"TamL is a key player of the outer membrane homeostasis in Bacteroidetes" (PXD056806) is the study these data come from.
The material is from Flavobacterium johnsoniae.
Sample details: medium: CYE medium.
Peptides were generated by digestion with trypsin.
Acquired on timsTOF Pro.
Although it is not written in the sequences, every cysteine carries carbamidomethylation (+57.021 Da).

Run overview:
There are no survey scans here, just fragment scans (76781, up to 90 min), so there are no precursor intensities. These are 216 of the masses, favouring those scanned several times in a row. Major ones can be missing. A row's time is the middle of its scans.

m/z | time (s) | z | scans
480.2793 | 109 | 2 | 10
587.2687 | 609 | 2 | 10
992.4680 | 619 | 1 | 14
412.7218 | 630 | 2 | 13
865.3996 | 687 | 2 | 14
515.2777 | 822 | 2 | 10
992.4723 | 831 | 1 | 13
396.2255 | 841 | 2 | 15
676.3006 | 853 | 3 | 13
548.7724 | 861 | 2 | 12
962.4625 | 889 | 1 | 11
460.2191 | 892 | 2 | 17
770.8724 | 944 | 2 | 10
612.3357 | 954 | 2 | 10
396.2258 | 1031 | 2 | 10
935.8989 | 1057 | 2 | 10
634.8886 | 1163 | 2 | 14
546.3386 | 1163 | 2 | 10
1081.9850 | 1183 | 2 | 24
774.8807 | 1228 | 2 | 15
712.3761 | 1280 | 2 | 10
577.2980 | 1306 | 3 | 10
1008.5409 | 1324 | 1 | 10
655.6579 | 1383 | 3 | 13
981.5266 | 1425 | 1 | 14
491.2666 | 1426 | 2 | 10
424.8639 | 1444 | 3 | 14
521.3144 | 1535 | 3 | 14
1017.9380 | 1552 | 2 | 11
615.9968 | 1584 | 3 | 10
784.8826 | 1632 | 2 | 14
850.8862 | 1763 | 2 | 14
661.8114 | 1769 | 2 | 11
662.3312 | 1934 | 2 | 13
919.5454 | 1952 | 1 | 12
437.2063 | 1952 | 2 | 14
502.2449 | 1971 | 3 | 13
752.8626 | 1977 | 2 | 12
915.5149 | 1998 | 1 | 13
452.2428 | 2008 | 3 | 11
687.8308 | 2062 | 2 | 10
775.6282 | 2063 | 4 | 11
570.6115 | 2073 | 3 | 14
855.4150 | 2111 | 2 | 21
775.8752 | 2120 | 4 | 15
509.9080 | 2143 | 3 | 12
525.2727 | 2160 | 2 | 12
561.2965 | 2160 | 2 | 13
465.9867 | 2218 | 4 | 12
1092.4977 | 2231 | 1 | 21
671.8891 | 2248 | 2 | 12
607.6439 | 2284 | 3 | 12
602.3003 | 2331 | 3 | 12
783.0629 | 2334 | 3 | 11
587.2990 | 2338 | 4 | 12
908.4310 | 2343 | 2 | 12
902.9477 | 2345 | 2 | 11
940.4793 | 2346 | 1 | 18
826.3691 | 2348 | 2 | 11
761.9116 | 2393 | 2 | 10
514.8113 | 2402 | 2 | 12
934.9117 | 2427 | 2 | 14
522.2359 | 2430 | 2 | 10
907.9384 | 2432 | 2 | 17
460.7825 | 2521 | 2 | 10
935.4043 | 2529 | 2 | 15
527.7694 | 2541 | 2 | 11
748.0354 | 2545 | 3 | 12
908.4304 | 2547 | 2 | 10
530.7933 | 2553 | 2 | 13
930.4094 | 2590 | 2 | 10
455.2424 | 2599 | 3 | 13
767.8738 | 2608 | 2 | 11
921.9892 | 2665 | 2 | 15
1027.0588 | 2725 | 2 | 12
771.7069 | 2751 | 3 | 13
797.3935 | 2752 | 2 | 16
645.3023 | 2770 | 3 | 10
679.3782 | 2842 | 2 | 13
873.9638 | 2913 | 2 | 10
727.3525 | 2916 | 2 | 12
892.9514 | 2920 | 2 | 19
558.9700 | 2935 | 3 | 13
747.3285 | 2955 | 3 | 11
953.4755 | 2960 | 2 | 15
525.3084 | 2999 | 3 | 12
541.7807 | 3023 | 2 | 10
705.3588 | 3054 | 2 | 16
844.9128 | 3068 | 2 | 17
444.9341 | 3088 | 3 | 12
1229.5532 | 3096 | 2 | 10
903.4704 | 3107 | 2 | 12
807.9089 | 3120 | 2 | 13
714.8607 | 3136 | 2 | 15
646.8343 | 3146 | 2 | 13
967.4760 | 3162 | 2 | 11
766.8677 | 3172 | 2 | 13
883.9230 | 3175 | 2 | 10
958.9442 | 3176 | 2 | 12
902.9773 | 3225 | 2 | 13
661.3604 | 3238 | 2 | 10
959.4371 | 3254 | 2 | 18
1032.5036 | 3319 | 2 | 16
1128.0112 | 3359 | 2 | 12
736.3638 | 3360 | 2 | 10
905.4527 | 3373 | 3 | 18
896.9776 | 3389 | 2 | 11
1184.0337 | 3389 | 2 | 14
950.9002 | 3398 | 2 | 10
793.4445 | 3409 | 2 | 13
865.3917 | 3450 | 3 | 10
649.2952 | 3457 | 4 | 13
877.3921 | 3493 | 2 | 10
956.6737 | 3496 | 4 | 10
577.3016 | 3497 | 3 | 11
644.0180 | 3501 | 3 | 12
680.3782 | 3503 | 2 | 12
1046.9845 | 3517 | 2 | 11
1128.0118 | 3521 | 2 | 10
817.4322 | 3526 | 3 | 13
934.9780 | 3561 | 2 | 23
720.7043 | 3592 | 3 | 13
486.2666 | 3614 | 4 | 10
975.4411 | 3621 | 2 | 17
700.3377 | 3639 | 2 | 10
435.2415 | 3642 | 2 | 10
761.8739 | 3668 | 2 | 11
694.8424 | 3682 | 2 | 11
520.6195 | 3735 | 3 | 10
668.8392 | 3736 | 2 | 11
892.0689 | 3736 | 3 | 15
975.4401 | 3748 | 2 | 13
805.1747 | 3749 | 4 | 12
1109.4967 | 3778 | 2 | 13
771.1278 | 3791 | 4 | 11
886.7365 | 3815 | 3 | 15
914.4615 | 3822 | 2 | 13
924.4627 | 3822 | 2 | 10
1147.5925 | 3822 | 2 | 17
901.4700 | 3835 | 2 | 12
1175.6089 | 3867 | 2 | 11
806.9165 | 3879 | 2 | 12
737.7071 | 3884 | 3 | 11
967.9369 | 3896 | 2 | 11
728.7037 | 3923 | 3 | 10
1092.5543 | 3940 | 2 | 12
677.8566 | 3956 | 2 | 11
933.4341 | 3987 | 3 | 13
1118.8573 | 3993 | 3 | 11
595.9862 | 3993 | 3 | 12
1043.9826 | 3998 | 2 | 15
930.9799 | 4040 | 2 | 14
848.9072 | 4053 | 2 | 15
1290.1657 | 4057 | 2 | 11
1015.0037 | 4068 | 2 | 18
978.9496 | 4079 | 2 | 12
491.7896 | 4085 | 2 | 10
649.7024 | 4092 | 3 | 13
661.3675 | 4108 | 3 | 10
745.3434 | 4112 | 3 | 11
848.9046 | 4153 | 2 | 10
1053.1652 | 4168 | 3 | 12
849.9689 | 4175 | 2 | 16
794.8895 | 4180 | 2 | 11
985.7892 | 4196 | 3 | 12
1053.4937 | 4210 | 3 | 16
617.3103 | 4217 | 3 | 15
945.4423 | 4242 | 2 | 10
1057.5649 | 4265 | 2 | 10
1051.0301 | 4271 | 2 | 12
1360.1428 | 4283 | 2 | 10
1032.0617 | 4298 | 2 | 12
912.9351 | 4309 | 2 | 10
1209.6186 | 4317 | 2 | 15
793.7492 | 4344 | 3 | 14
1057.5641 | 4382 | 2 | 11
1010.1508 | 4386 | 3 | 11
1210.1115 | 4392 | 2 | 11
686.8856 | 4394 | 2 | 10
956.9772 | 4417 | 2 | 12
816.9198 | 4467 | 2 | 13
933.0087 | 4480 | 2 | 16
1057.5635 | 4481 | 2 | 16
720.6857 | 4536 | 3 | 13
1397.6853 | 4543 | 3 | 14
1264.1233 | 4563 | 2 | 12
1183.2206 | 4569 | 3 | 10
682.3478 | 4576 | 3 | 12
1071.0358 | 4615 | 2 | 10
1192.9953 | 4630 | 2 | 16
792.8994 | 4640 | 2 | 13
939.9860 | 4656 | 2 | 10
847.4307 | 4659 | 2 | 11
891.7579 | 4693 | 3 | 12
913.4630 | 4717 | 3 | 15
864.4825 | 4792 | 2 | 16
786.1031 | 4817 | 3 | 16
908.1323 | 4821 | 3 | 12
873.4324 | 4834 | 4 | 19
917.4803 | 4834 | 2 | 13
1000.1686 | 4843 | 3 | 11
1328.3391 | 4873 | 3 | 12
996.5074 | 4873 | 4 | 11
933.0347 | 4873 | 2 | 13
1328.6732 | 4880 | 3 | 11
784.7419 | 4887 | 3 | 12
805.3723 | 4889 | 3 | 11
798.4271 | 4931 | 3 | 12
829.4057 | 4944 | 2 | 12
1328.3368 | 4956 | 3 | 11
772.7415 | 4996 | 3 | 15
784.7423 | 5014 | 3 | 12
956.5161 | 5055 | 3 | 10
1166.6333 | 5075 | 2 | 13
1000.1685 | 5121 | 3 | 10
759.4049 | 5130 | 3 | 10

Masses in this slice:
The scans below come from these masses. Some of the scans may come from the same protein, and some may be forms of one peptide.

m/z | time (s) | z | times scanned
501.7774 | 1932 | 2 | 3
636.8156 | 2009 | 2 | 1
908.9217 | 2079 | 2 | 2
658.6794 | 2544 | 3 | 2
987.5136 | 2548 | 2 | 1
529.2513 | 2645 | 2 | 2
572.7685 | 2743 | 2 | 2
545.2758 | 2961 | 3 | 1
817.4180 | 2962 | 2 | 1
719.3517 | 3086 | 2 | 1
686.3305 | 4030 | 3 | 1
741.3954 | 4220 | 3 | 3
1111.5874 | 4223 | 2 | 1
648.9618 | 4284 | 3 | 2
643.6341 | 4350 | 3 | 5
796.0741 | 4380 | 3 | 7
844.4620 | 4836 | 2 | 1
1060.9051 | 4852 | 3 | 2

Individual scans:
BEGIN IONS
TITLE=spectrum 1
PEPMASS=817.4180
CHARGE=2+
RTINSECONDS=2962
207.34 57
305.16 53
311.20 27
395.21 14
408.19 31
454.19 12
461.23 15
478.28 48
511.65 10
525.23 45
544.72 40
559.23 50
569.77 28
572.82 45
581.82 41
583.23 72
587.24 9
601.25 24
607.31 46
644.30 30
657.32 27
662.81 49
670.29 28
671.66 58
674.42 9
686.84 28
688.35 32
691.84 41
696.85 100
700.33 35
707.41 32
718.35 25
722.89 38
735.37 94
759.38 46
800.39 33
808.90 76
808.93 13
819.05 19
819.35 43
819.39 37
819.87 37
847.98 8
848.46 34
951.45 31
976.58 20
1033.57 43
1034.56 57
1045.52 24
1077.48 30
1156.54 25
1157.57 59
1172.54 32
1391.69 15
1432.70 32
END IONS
Peak labels:
478.28	y4
607.31	y5 +E
735.37	y6 +Q
848.46	y7 +I
1033.57	y9 +GK
581.82	y10^2+ +E
1391.69	y12 +ND
601.25	b5
1156.54	b10
644.30	b11^2+ +M
718.35	y6-17
454.19	b4-18
583.23	b5-18
569.77	b10-18^2+
691.84	b12-18^2+
808.90	prec-17^2+
Proposed sequence: ELNDEGKIQEMISK
P(correct): 0.90
From: Hypothetical lipoprotein (Fjoh_4673, A5FAT9)

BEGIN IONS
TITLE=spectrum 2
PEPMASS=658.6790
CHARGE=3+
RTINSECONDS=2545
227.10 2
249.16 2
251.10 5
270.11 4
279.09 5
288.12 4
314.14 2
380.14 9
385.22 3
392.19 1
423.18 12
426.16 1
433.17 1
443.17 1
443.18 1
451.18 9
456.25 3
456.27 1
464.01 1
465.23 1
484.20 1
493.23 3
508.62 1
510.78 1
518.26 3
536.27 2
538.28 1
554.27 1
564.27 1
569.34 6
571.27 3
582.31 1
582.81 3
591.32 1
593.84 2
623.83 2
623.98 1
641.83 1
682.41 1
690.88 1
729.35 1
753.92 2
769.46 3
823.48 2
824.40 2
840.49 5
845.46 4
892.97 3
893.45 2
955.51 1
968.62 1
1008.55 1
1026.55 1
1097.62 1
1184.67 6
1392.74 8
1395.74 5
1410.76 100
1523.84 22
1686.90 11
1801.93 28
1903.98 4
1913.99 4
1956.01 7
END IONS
Peak labels:
385.22	y3 +HTK
456.25	y4 +A
569.34	y5 +I
682.41	y6 +I
769.46	y7 +S
840.49	y8 +A
1097.62	y10 +EK
1184.67	y11 +S
1410.76	y13 +PE
1523.84	y14 +I
1686.90	y15 +Y
1801.93	y16 +D
288.12	b3 +ATD
451.18	b4 +Y
564.27	b5 +I
823.48	y8-17
1392.74	y13-18
753.92	y14-17^2+
892.97	y16-17^2+
270.11	b3-18
433.17	b4-18
536.27	a5
380.14	int TDY
493.23	int TDYI
Proposed sequence: ATDYIPESEKASIIAHTK
P(correct): 0.99
From: Blue (Type 1) copper domain protein (Fjoh_2412, A5FH82)

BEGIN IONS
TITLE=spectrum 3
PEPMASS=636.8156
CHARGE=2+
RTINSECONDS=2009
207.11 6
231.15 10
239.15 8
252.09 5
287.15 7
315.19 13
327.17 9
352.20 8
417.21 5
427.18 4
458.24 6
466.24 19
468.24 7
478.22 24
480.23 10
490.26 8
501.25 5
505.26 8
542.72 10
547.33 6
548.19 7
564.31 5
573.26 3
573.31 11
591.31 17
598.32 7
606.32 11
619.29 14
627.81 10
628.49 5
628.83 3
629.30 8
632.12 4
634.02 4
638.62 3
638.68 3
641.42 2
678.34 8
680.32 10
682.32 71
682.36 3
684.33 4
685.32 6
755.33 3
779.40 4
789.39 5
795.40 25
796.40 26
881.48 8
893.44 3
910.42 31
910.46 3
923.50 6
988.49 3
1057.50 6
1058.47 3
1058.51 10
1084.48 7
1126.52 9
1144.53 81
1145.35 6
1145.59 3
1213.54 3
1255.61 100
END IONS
Peak labels:
466.24	y3 +YQR
682.32	y5 +SE
795.40	y6 +L
910.42	y7 +D
1057.50	y8 +F
1144.53	y9 +S
478.22	b4
591.31	b5 +L
678.34	b6 +S
1126.52	y9-18
573.31	b5-18
287.15	b5-18^2+
789.39	b7-18
627.81	prec-18^2+
Proposed sequence: KSFDLSEYQR
P(correct): 0.99
From: Hypothetical lipoprotein (Fjoh_4673, A5FAT9)

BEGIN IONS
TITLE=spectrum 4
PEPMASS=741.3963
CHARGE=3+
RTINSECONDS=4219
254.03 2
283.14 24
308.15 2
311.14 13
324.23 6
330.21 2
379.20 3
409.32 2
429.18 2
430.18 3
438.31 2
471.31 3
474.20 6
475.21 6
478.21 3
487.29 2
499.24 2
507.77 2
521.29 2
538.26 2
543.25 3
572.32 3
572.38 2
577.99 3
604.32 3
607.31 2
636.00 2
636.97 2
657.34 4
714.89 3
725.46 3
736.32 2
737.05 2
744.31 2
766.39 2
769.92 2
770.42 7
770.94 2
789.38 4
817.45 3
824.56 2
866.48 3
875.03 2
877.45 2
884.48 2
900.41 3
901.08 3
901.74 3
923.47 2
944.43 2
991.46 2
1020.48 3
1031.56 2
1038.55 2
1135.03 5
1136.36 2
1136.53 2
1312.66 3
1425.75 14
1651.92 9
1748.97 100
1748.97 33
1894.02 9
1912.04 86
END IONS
Peak labels:
471.31	y4
1312.66	y12
1425.75	y13 +I
769.92	y14^2+ +I
1651.92	y15 +I
1748.97	y16 +P
1912.04	y17 +Y
311.14	b2 +FY
474.20	b3 +Y
1038.55	b18^2+
817.45	y15-18^2+
866.48	y16-17^2+
1894.02	y17-18
283.14	a2
324.23	int PII
487.29	int YPII
Proposed sequence: FYYPIIIDGQNANIERPAK
P(correct): 0.90
From: Hypothetical lipoprotein (Fjoh_4673, A5FAT9)

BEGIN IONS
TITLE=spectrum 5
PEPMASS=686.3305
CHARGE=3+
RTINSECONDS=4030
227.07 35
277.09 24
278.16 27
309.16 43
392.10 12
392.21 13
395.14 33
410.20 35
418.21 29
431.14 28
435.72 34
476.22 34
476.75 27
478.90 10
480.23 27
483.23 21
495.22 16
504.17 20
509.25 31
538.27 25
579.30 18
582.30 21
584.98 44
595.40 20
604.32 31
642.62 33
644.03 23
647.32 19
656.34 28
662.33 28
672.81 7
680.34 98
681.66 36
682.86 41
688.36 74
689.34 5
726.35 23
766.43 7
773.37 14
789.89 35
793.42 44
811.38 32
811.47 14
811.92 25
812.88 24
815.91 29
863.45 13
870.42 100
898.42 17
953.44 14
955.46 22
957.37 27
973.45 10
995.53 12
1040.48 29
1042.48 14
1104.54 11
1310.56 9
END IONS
Peak labels:
278.16	y2 +MK
480.23	y4 +AM
579.30	y5 +V
773.37	y7 +GH
870.42	y8 +P
435.72	y8^2+
509.25	y9^2+ +F
1104.54	y10 +S
689.34	y12^2+ +IC
811.38	y14^2+ +PF
680.34	b6
793.42	b7 +I
953.44	b8 +C
1040.48	b9 +S
418.21	b4-18
662.33	b6-18
815.91	b15-18^2+
495.22	int SYPF
Proposed sequence: KGSYPFICSFPGHVAMMK
P(correct): 0.99
From: Blue (Type 1) copper domain protein (Fjoh_2412, A5FH82)

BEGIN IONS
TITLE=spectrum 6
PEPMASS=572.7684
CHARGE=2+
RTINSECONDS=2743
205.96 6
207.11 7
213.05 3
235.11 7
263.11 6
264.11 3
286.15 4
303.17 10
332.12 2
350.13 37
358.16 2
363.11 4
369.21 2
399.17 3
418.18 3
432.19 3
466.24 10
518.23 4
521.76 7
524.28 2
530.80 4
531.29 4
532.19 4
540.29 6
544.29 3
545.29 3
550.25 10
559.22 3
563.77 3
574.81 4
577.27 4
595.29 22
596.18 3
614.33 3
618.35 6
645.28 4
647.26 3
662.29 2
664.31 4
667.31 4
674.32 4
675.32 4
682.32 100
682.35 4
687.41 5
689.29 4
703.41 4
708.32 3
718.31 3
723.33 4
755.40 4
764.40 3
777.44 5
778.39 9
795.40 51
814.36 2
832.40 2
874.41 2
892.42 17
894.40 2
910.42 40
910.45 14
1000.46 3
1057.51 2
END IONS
Relative to scan 3, this peptide measures about 128.09 Da lighter. Shared peaks include scan 3's y3, y5, y6, y7 and y8. Shifted by that mass: scan 3's b4 to 350.13 (b3 here), b6 to 550.25 (b5 here).
Peak labels:
303.17	y2 +QR
466.24	y3 +Y
595.29	y4 +E
682.32	y5 +S
795.40	y6 +L
910.42	y7 +D
1057.51	y8 +F
235.11	b2 +SF
350.13	b3 +D
550.25	b5 +LS
286.15	y2-17
577.27	y4-18
664.31	y5-18
892.42	y7-18
332.12	b3-18
563.77	prec-18^2+
Proposed sequence: SFDLSEYQR
P(correct): 0.99
From: Hypothetical lipoprotein (Fjoh_4673, A5FAT9)

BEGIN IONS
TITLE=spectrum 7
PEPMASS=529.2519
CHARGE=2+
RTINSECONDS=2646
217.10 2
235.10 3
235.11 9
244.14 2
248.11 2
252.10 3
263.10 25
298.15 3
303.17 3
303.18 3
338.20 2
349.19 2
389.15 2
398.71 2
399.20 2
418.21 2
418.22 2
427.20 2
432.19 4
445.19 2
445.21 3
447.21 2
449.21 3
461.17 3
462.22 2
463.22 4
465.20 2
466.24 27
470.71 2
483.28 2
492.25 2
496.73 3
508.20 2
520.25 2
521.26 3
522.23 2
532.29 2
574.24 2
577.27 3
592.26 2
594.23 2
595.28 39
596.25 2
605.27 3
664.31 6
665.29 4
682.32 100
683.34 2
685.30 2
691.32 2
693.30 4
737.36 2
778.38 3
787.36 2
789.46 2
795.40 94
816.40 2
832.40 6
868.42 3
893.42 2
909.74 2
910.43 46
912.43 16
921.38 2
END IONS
Relative to scan 6, the neutral mass is about 87.03 Da lighter. Recurring here: that scan's y2, y3, y4, y5, y6 and y7. Shifted by that mass: that scan's b3 to 263.10 (b2 here), b5 to 463.22 (b4 here).
Peak labels:
303.18	y2 +QR
466.24	y3 +Y
595.28	y4 +E
298.15	y4^2+
682.32	y5 +S
795.40	y6 +L
910.43	y7 +D
263.10	b2 +FD
463.22	b4 +LS
592.26	b5 +E
449.21	y3-17
577.27	y4-18
664.31	y5-18
665.29	y5-17
445.21	b4-18
235.11	a2
520.25	prec-18^2+
445.19	int DLSE
Proposed sequence: FDLSEYQR
P(correct): 0.99
From: Hypothetical lipoprotein (Fjoh_4673, A5FAT9)

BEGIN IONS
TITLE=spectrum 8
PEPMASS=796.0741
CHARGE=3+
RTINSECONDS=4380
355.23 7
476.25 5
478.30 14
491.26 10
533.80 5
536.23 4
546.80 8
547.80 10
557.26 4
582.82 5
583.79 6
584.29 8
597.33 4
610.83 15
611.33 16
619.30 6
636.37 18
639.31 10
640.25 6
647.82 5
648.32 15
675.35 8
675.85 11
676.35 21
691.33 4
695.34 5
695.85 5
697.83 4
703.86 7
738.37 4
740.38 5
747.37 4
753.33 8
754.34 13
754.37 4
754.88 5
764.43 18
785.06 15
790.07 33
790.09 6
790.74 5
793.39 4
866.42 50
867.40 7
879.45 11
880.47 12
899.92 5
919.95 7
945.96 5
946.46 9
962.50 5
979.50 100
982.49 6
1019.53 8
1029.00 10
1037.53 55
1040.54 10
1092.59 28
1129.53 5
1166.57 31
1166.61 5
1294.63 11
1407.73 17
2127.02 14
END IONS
Peak labels:
478.30	y4
636.37	y6 +SA
764.43	y7 +Q
879.45	y8 +D
1037.53	y10 +GT
1166.57	y11 +E
583.79	y11^2+
1294.63	y12 +Q
647.82	y12^2+
1407.73	y13 +L
640.25	b6
753.33	b7 +L
866.42	b8 +I
979.50	b9 +I
1092.59	b10 +L
546.80	b10^2+
610.83	b11^2+ +Q
675.35	b12^2+ +E
703.86	b13^2+ +G
754.37	b14^2+ +T
2127.02	b20
962.50	y9-18
1019.53	y10-18
639.31	y12-17^2+
695.85	y13-17^2+
695.34	b13-17^2+
867.40	b16-17^2+
945.96	b18-18^2+
946.46	b18-17^2+
790.07	prec-18^3+
355.23	int ILQ
584.29	y11^2+ 13C
611.33	b11^2+ 13C
675.85	b12^2+ 13C
754.88	b14^2+ 13C
Proposed sequence: EAMGHNLIILQEGTDQSAFALK
P(correct): 0.98
From: Blue (Type 1) copper domain protein (Fjoh_2412, A5FH82)

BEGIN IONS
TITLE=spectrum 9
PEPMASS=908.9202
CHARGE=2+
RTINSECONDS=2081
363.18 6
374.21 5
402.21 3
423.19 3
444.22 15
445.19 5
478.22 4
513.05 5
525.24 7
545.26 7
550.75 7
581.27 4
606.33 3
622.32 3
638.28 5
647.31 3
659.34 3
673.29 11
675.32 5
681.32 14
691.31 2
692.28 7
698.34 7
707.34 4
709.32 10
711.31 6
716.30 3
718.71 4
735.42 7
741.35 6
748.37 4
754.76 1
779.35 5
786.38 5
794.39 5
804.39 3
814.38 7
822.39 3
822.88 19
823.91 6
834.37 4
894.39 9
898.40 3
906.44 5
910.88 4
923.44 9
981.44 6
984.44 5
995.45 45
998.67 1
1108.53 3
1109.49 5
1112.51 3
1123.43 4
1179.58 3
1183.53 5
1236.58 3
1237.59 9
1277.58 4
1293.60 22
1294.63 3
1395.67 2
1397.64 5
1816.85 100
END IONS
Peak labels: none
Proposed sequence: none found
Several fragments fit a peptide of similar m/z: TAYSTGGAITNAYTNGPR [z=2] - b7 638.28, y6 707.34, b8 709.32, b10 923.44, b12 1108.53

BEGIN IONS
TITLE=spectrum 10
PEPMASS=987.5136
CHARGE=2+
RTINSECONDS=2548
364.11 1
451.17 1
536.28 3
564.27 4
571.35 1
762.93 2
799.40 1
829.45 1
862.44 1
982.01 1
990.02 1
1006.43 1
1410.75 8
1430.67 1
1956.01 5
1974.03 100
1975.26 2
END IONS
Same neutral mass as scan 2, in a different charge state and at about the same time. The peaks in common include scan 2's b4, b5 and y13.
Peak labels:
1410.75	y13
451.17	b4
564.27	b5 +I
1006.43	b9
536.28	a5
1974.03	prec
Proposed sequence: ATDYIPESEKASIIAHTK
P(correct): 0.60
Competing matches: other (0.40)
From: Blue (Type 1) copper domain protein (Fjoh_2412, A5FH82), if the peptide is right

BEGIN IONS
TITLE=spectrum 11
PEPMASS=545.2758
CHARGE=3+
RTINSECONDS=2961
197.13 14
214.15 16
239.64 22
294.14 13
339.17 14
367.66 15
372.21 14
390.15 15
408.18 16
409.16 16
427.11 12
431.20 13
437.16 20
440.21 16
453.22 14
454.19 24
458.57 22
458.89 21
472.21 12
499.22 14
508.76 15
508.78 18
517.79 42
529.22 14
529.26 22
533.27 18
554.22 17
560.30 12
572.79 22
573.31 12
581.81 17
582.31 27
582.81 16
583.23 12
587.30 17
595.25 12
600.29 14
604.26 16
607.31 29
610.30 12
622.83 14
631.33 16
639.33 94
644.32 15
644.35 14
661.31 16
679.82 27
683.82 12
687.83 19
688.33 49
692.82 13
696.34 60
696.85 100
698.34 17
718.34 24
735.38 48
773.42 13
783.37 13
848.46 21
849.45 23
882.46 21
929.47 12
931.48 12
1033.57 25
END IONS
The same neutral mass as scan 1, at another charge and at about the same time. The peaks in common include scan 1's y5, y6, y7, y9 and y10^2+.
Peak labels:
239.64	y4^2+
607.31	y5 +E
735.38	y6 +Q
848.46	y7 +I
1033.57	y9 +GK
581.81	y10^2+ +E
639.33	y11^2+ +D
696.34	y12^2+ +N
472.21	b4
718.34	y6-17
508.78	y9-17^2+
572.79	y10-18^2+
687.83	y12-17^2+
339.17	b3-18
454.19	b4-18
583.23	b5-18
696.85	y12^2+ 13C
Proposed sequence: ELNDEGKIQEMISK
P(correct): 0.99
From: Hypothetical lipoprotein (Fjoh_4673, A5FAT9)

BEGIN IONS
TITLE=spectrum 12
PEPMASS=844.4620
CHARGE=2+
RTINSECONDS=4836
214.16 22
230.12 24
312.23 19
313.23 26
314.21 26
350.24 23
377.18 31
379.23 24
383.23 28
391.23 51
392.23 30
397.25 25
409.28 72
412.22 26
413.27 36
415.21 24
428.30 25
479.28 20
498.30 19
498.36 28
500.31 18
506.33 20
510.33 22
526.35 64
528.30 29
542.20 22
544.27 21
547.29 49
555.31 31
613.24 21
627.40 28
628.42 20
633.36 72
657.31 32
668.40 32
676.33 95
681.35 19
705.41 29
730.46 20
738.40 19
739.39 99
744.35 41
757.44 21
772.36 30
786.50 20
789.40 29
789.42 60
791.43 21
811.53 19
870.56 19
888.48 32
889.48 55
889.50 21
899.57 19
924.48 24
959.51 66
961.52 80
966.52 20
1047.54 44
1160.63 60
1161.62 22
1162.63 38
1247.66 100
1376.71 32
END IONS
Peak labels:
391.23	y3 +FPK
633.36	y5 +EI
1047.54	y9
1160.63	y10 +I
1247.66	y11 +S
1376.71	y12 +E
738.40	y13^2+ +V
312.23	b3 +IVV
528.30	b5 +ES
966.52	b9-18
500.31	a5
Proposed sequence: IVVESIDDLAEIFPK
P(correct): 0.99
From: Hypothetical lipoprotein (Fjoh_4673, A5FAT9)
Further peaks fit a co-eluting peptide: ILSLVTTAVIEGLSDR [z=2] - b3 314.21, y3 377.18, y6 676.33, y8 888.48, y11 1161.62

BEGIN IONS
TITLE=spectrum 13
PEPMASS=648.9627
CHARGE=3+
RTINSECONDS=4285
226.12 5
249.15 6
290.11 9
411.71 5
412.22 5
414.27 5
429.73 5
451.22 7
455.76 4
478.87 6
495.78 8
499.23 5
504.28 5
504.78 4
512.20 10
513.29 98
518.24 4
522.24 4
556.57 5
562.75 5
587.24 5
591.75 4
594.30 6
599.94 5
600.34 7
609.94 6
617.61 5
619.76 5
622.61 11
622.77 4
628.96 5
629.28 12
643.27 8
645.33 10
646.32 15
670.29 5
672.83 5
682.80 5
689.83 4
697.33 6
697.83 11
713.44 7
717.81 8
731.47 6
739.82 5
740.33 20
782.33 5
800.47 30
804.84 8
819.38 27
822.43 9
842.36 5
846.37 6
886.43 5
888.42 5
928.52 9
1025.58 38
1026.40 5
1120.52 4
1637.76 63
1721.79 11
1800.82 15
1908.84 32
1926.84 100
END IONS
Peak labels:
886.43	y8
1120.52	y10 +SF
697.33	y12^2+ +IC
1637.76	y14 +PF
819.38	y14^2+
1800.82	y15 +Y
822.43	y8-64
290.11	b3-18
Proposed sequence: GSYPFICSFPGHVAM[+15.9949]MK
P(correct): 0.50
Competing matches: GSYPFICSFPGHVAMM[+15.9949]K (0.40)
The peaks do not settle the modification site.
From: Blue (Type 1) copper domain protein (Fjoh_2412, A5FH82)

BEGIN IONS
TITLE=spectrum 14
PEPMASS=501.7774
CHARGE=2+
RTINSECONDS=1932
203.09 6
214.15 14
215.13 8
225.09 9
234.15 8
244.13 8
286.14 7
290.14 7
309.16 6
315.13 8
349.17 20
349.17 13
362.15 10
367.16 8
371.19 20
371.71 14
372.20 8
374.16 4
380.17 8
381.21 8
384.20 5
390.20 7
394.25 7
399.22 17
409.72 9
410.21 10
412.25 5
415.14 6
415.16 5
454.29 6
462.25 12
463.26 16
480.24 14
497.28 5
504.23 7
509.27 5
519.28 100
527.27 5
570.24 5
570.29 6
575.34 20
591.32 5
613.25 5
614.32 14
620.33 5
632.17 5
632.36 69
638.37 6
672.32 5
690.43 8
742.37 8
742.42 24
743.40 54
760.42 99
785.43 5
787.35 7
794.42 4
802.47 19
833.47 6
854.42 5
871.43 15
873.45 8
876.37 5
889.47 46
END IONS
Peak labels:
234.15	y2 +SK
349.17	y3 +D
462.25	y4 +I
519.28	y5 +G
632.36	y6 +L
760.42	y7 +Q
889.47	y8 +E
371.19	b3 +LEQ
742.42	y7-18
743.40	y7-17
371.71	y7-18^2+
372.20	y7-17^2+
286.14	int GID
399.22	int LGID
412.25	int QLGI
Proposed sequence: LEQLGIDSK
P(correct): 0.99
From: Hypothetical lipoprotein (Fjoh_4673, A5FAT9)

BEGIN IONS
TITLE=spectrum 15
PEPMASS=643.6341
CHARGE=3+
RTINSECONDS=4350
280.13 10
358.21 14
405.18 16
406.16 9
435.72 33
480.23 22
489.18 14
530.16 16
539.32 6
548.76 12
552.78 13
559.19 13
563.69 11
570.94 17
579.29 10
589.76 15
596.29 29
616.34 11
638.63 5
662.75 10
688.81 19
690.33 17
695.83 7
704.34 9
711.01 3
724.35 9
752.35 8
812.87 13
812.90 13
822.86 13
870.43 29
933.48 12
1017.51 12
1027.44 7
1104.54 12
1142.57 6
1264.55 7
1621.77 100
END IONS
Against scan 5, the neutral mass is about 128.09 Da lighter. The peaks in common include scan 5's y4, y5, y8, y8^2+ and y10.
Peak labels:
480.23	y4
579.29	y5 +V
870.43	y8 +PGH
435.72	y8^2+
1017.51	y9 +F
1104.54	y10 +S
552.78	y10^2+
1264.55	y11 +C
1621.77	y14 +PFI
405.18	b4
280.13	a3
358.21	int PFI
752.35	int PFICSF
Proposed sequence: GSYPFICSFPGHVAMMK
P(correct): 0.99
From: Blue (Type 1) copper domain protein (Fjoh_2412, A5FH82)

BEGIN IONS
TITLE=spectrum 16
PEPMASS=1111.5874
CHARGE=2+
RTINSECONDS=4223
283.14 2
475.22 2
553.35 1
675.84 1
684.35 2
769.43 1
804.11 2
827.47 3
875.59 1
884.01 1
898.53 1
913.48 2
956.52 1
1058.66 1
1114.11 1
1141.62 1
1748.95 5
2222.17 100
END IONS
Peak labels:
827.47	y7
898.53	y8 +A
1748.95	y16
956.52	y17^2+ +Y
684.35	b5
283.14	a2
2222.17	prec
Proposed sequence: FYYPIIIDGQNANIERPAK
P(correct): 0.90
From: Hypothetical lipoprotein (Fjoh_4673, A5FAT9)

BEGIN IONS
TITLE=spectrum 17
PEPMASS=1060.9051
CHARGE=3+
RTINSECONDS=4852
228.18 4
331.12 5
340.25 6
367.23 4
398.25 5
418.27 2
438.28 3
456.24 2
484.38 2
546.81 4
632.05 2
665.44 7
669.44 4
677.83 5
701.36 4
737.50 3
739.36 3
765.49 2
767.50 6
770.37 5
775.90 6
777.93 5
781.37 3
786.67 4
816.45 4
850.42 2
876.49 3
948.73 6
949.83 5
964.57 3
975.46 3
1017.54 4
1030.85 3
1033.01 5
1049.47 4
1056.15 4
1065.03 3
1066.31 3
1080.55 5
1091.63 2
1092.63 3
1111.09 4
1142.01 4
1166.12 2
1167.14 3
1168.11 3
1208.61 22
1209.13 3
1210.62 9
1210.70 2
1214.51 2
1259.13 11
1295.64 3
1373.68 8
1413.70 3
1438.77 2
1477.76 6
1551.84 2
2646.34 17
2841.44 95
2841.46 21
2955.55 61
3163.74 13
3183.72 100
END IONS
Peak labels:
418.27	y4
1091.63	y10
775.90	y14^2+
1208.61	y21^2+
1259.13	y22^2+ +T
2841.44	y26
1477.76	y27^2+ +L
340.25	b3 +IIL
765.49	b8
1166.12	b21^2+
1438.77	b26^2+
367.23	int LPVG
701.36	int PQYAQI
Proposed sequence: IILPVGATPTDYNKFPQYAQIAVFDIASK
P(correct): 0.90
From: Hypothetical lipoprotein (Fjoh_3180, A5FF18)

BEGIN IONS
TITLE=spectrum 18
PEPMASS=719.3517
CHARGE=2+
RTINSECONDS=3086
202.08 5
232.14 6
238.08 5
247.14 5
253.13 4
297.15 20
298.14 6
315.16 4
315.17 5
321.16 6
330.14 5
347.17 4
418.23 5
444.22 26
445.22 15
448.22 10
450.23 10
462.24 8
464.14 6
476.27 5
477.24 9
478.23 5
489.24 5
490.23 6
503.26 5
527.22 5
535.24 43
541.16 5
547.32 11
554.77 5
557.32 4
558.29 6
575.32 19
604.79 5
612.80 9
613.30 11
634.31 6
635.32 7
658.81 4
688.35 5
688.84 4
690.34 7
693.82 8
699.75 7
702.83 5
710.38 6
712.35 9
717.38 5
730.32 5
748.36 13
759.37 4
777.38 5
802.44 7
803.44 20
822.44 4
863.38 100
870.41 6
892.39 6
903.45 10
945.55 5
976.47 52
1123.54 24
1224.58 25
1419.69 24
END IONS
Peak labels:
232.14	y2 +GR
347.17	y3 +D
448.22	y4 +T
535.24	y5 +S
634.31	y6 +V
748.36	y7 +N
863.38	y8 +D
976.47	y9 +I
1123.54	y10 +F
1224.58	y11 +T
612.80	y11^2+
315.16	b3 +NVT
462.24	b4 +F
575.32	b5 +I
690.34	b6 +D
903.45	b8 +NV
330.14	y3-17
297.15	b3-18
298.14	b3-17
444.22	b4-18
557.32	b5-18
558.29	b5-17
613.30	y11^2+ 13C
Proposed sequence: NVTFIDNVSTDGR
P(correct): 0.99
From: Hypothetical lipoprotein (Fjoh_4673, A5FAT9)

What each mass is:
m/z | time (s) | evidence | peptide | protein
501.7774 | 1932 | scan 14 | LEQLGIDSK | Hypothetical lipoprotein (A5FAT9)
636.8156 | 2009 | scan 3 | KSFDLSEYQR | Hypothetical lipoprotein (A5FAT9)
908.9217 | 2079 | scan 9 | no label | -
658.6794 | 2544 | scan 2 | ATDYIPESEKASIIAHTK | Blue (Type 1) copper domain protein (A5FH82)
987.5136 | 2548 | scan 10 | ATDYIPESEKASIIAHTK (uncertain) | Blue (Type 1) copper domain protein (A5FH82), if the peptide is right
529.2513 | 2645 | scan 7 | FDLSEYQR | Hypothetical lipoprotein (A5FAT9)
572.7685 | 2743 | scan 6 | SFDLSEYQR | Hypothetical lipoprotein (A5FAT9)
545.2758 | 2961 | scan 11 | ELNDEGKIQEMISK | Hypothetical lipoprotein (A5FAT9)
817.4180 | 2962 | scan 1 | ELNDEGKIQEMISK | Hypothetical lipoprotein (A5FAT9)
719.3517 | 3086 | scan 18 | NVTFIDNVSTDGR | Hypothetical lipoprotein (A5FAT9)
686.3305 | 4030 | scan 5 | KGSYPFICSFPGHVAMMK | Blue (Type 1) copper domain protein (A5FH82)
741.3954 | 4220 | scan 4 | FYYPIIIDGQNANIERPAK | Hypothetical lipoprotein (A5FAT9)
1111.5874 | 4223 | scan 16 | FYYPIIIDGQNANIERPAK | Hypothetical lipoprotein (A5FAT9)
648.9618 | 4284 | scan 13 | GSYPFICSFPGHVAM[+15.9949]MK (site uncertain) | Blue (Type 1) copper domain protein (A5FH82)
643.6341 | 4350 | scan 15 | GSYPFICSFPGHVAMMK | Blue (Type 1) copper domain protein (A5FH82)
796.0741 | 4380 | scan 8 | EAMGHNLIILQEGTDQSAFALK | Blue (Type 1) copper domain protein (A5FH82)
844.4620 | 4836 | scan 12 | IVVESIDDLAEIFPK | Hypothetical lipoprotein (A5FAT9)
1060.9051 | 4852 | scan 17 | IILPVGATPTDYNKFPQYAQIAVFDIASK | Hypothetical lipoprotein (A5FF18)

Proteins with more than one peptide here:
- Scans 1, 3, 4, 6, 7, 11, 12, 14, 16 and 18: 8 peptides of Hypothetical lipoprotein (Fjoh_4673, A5FAT9). These scans cover residues 45-95, 109-118 and 187-205 of its 229 residues.
- Scans 2, 5, 8, 13 and 15: 4 peptides of Blue (Type 1) copper domain protein (Fjoh_2412, A5FH82). These scans cover residues 89-110, 116-133 and 150-167 of its 173 residues. Scan 10 may belong here too.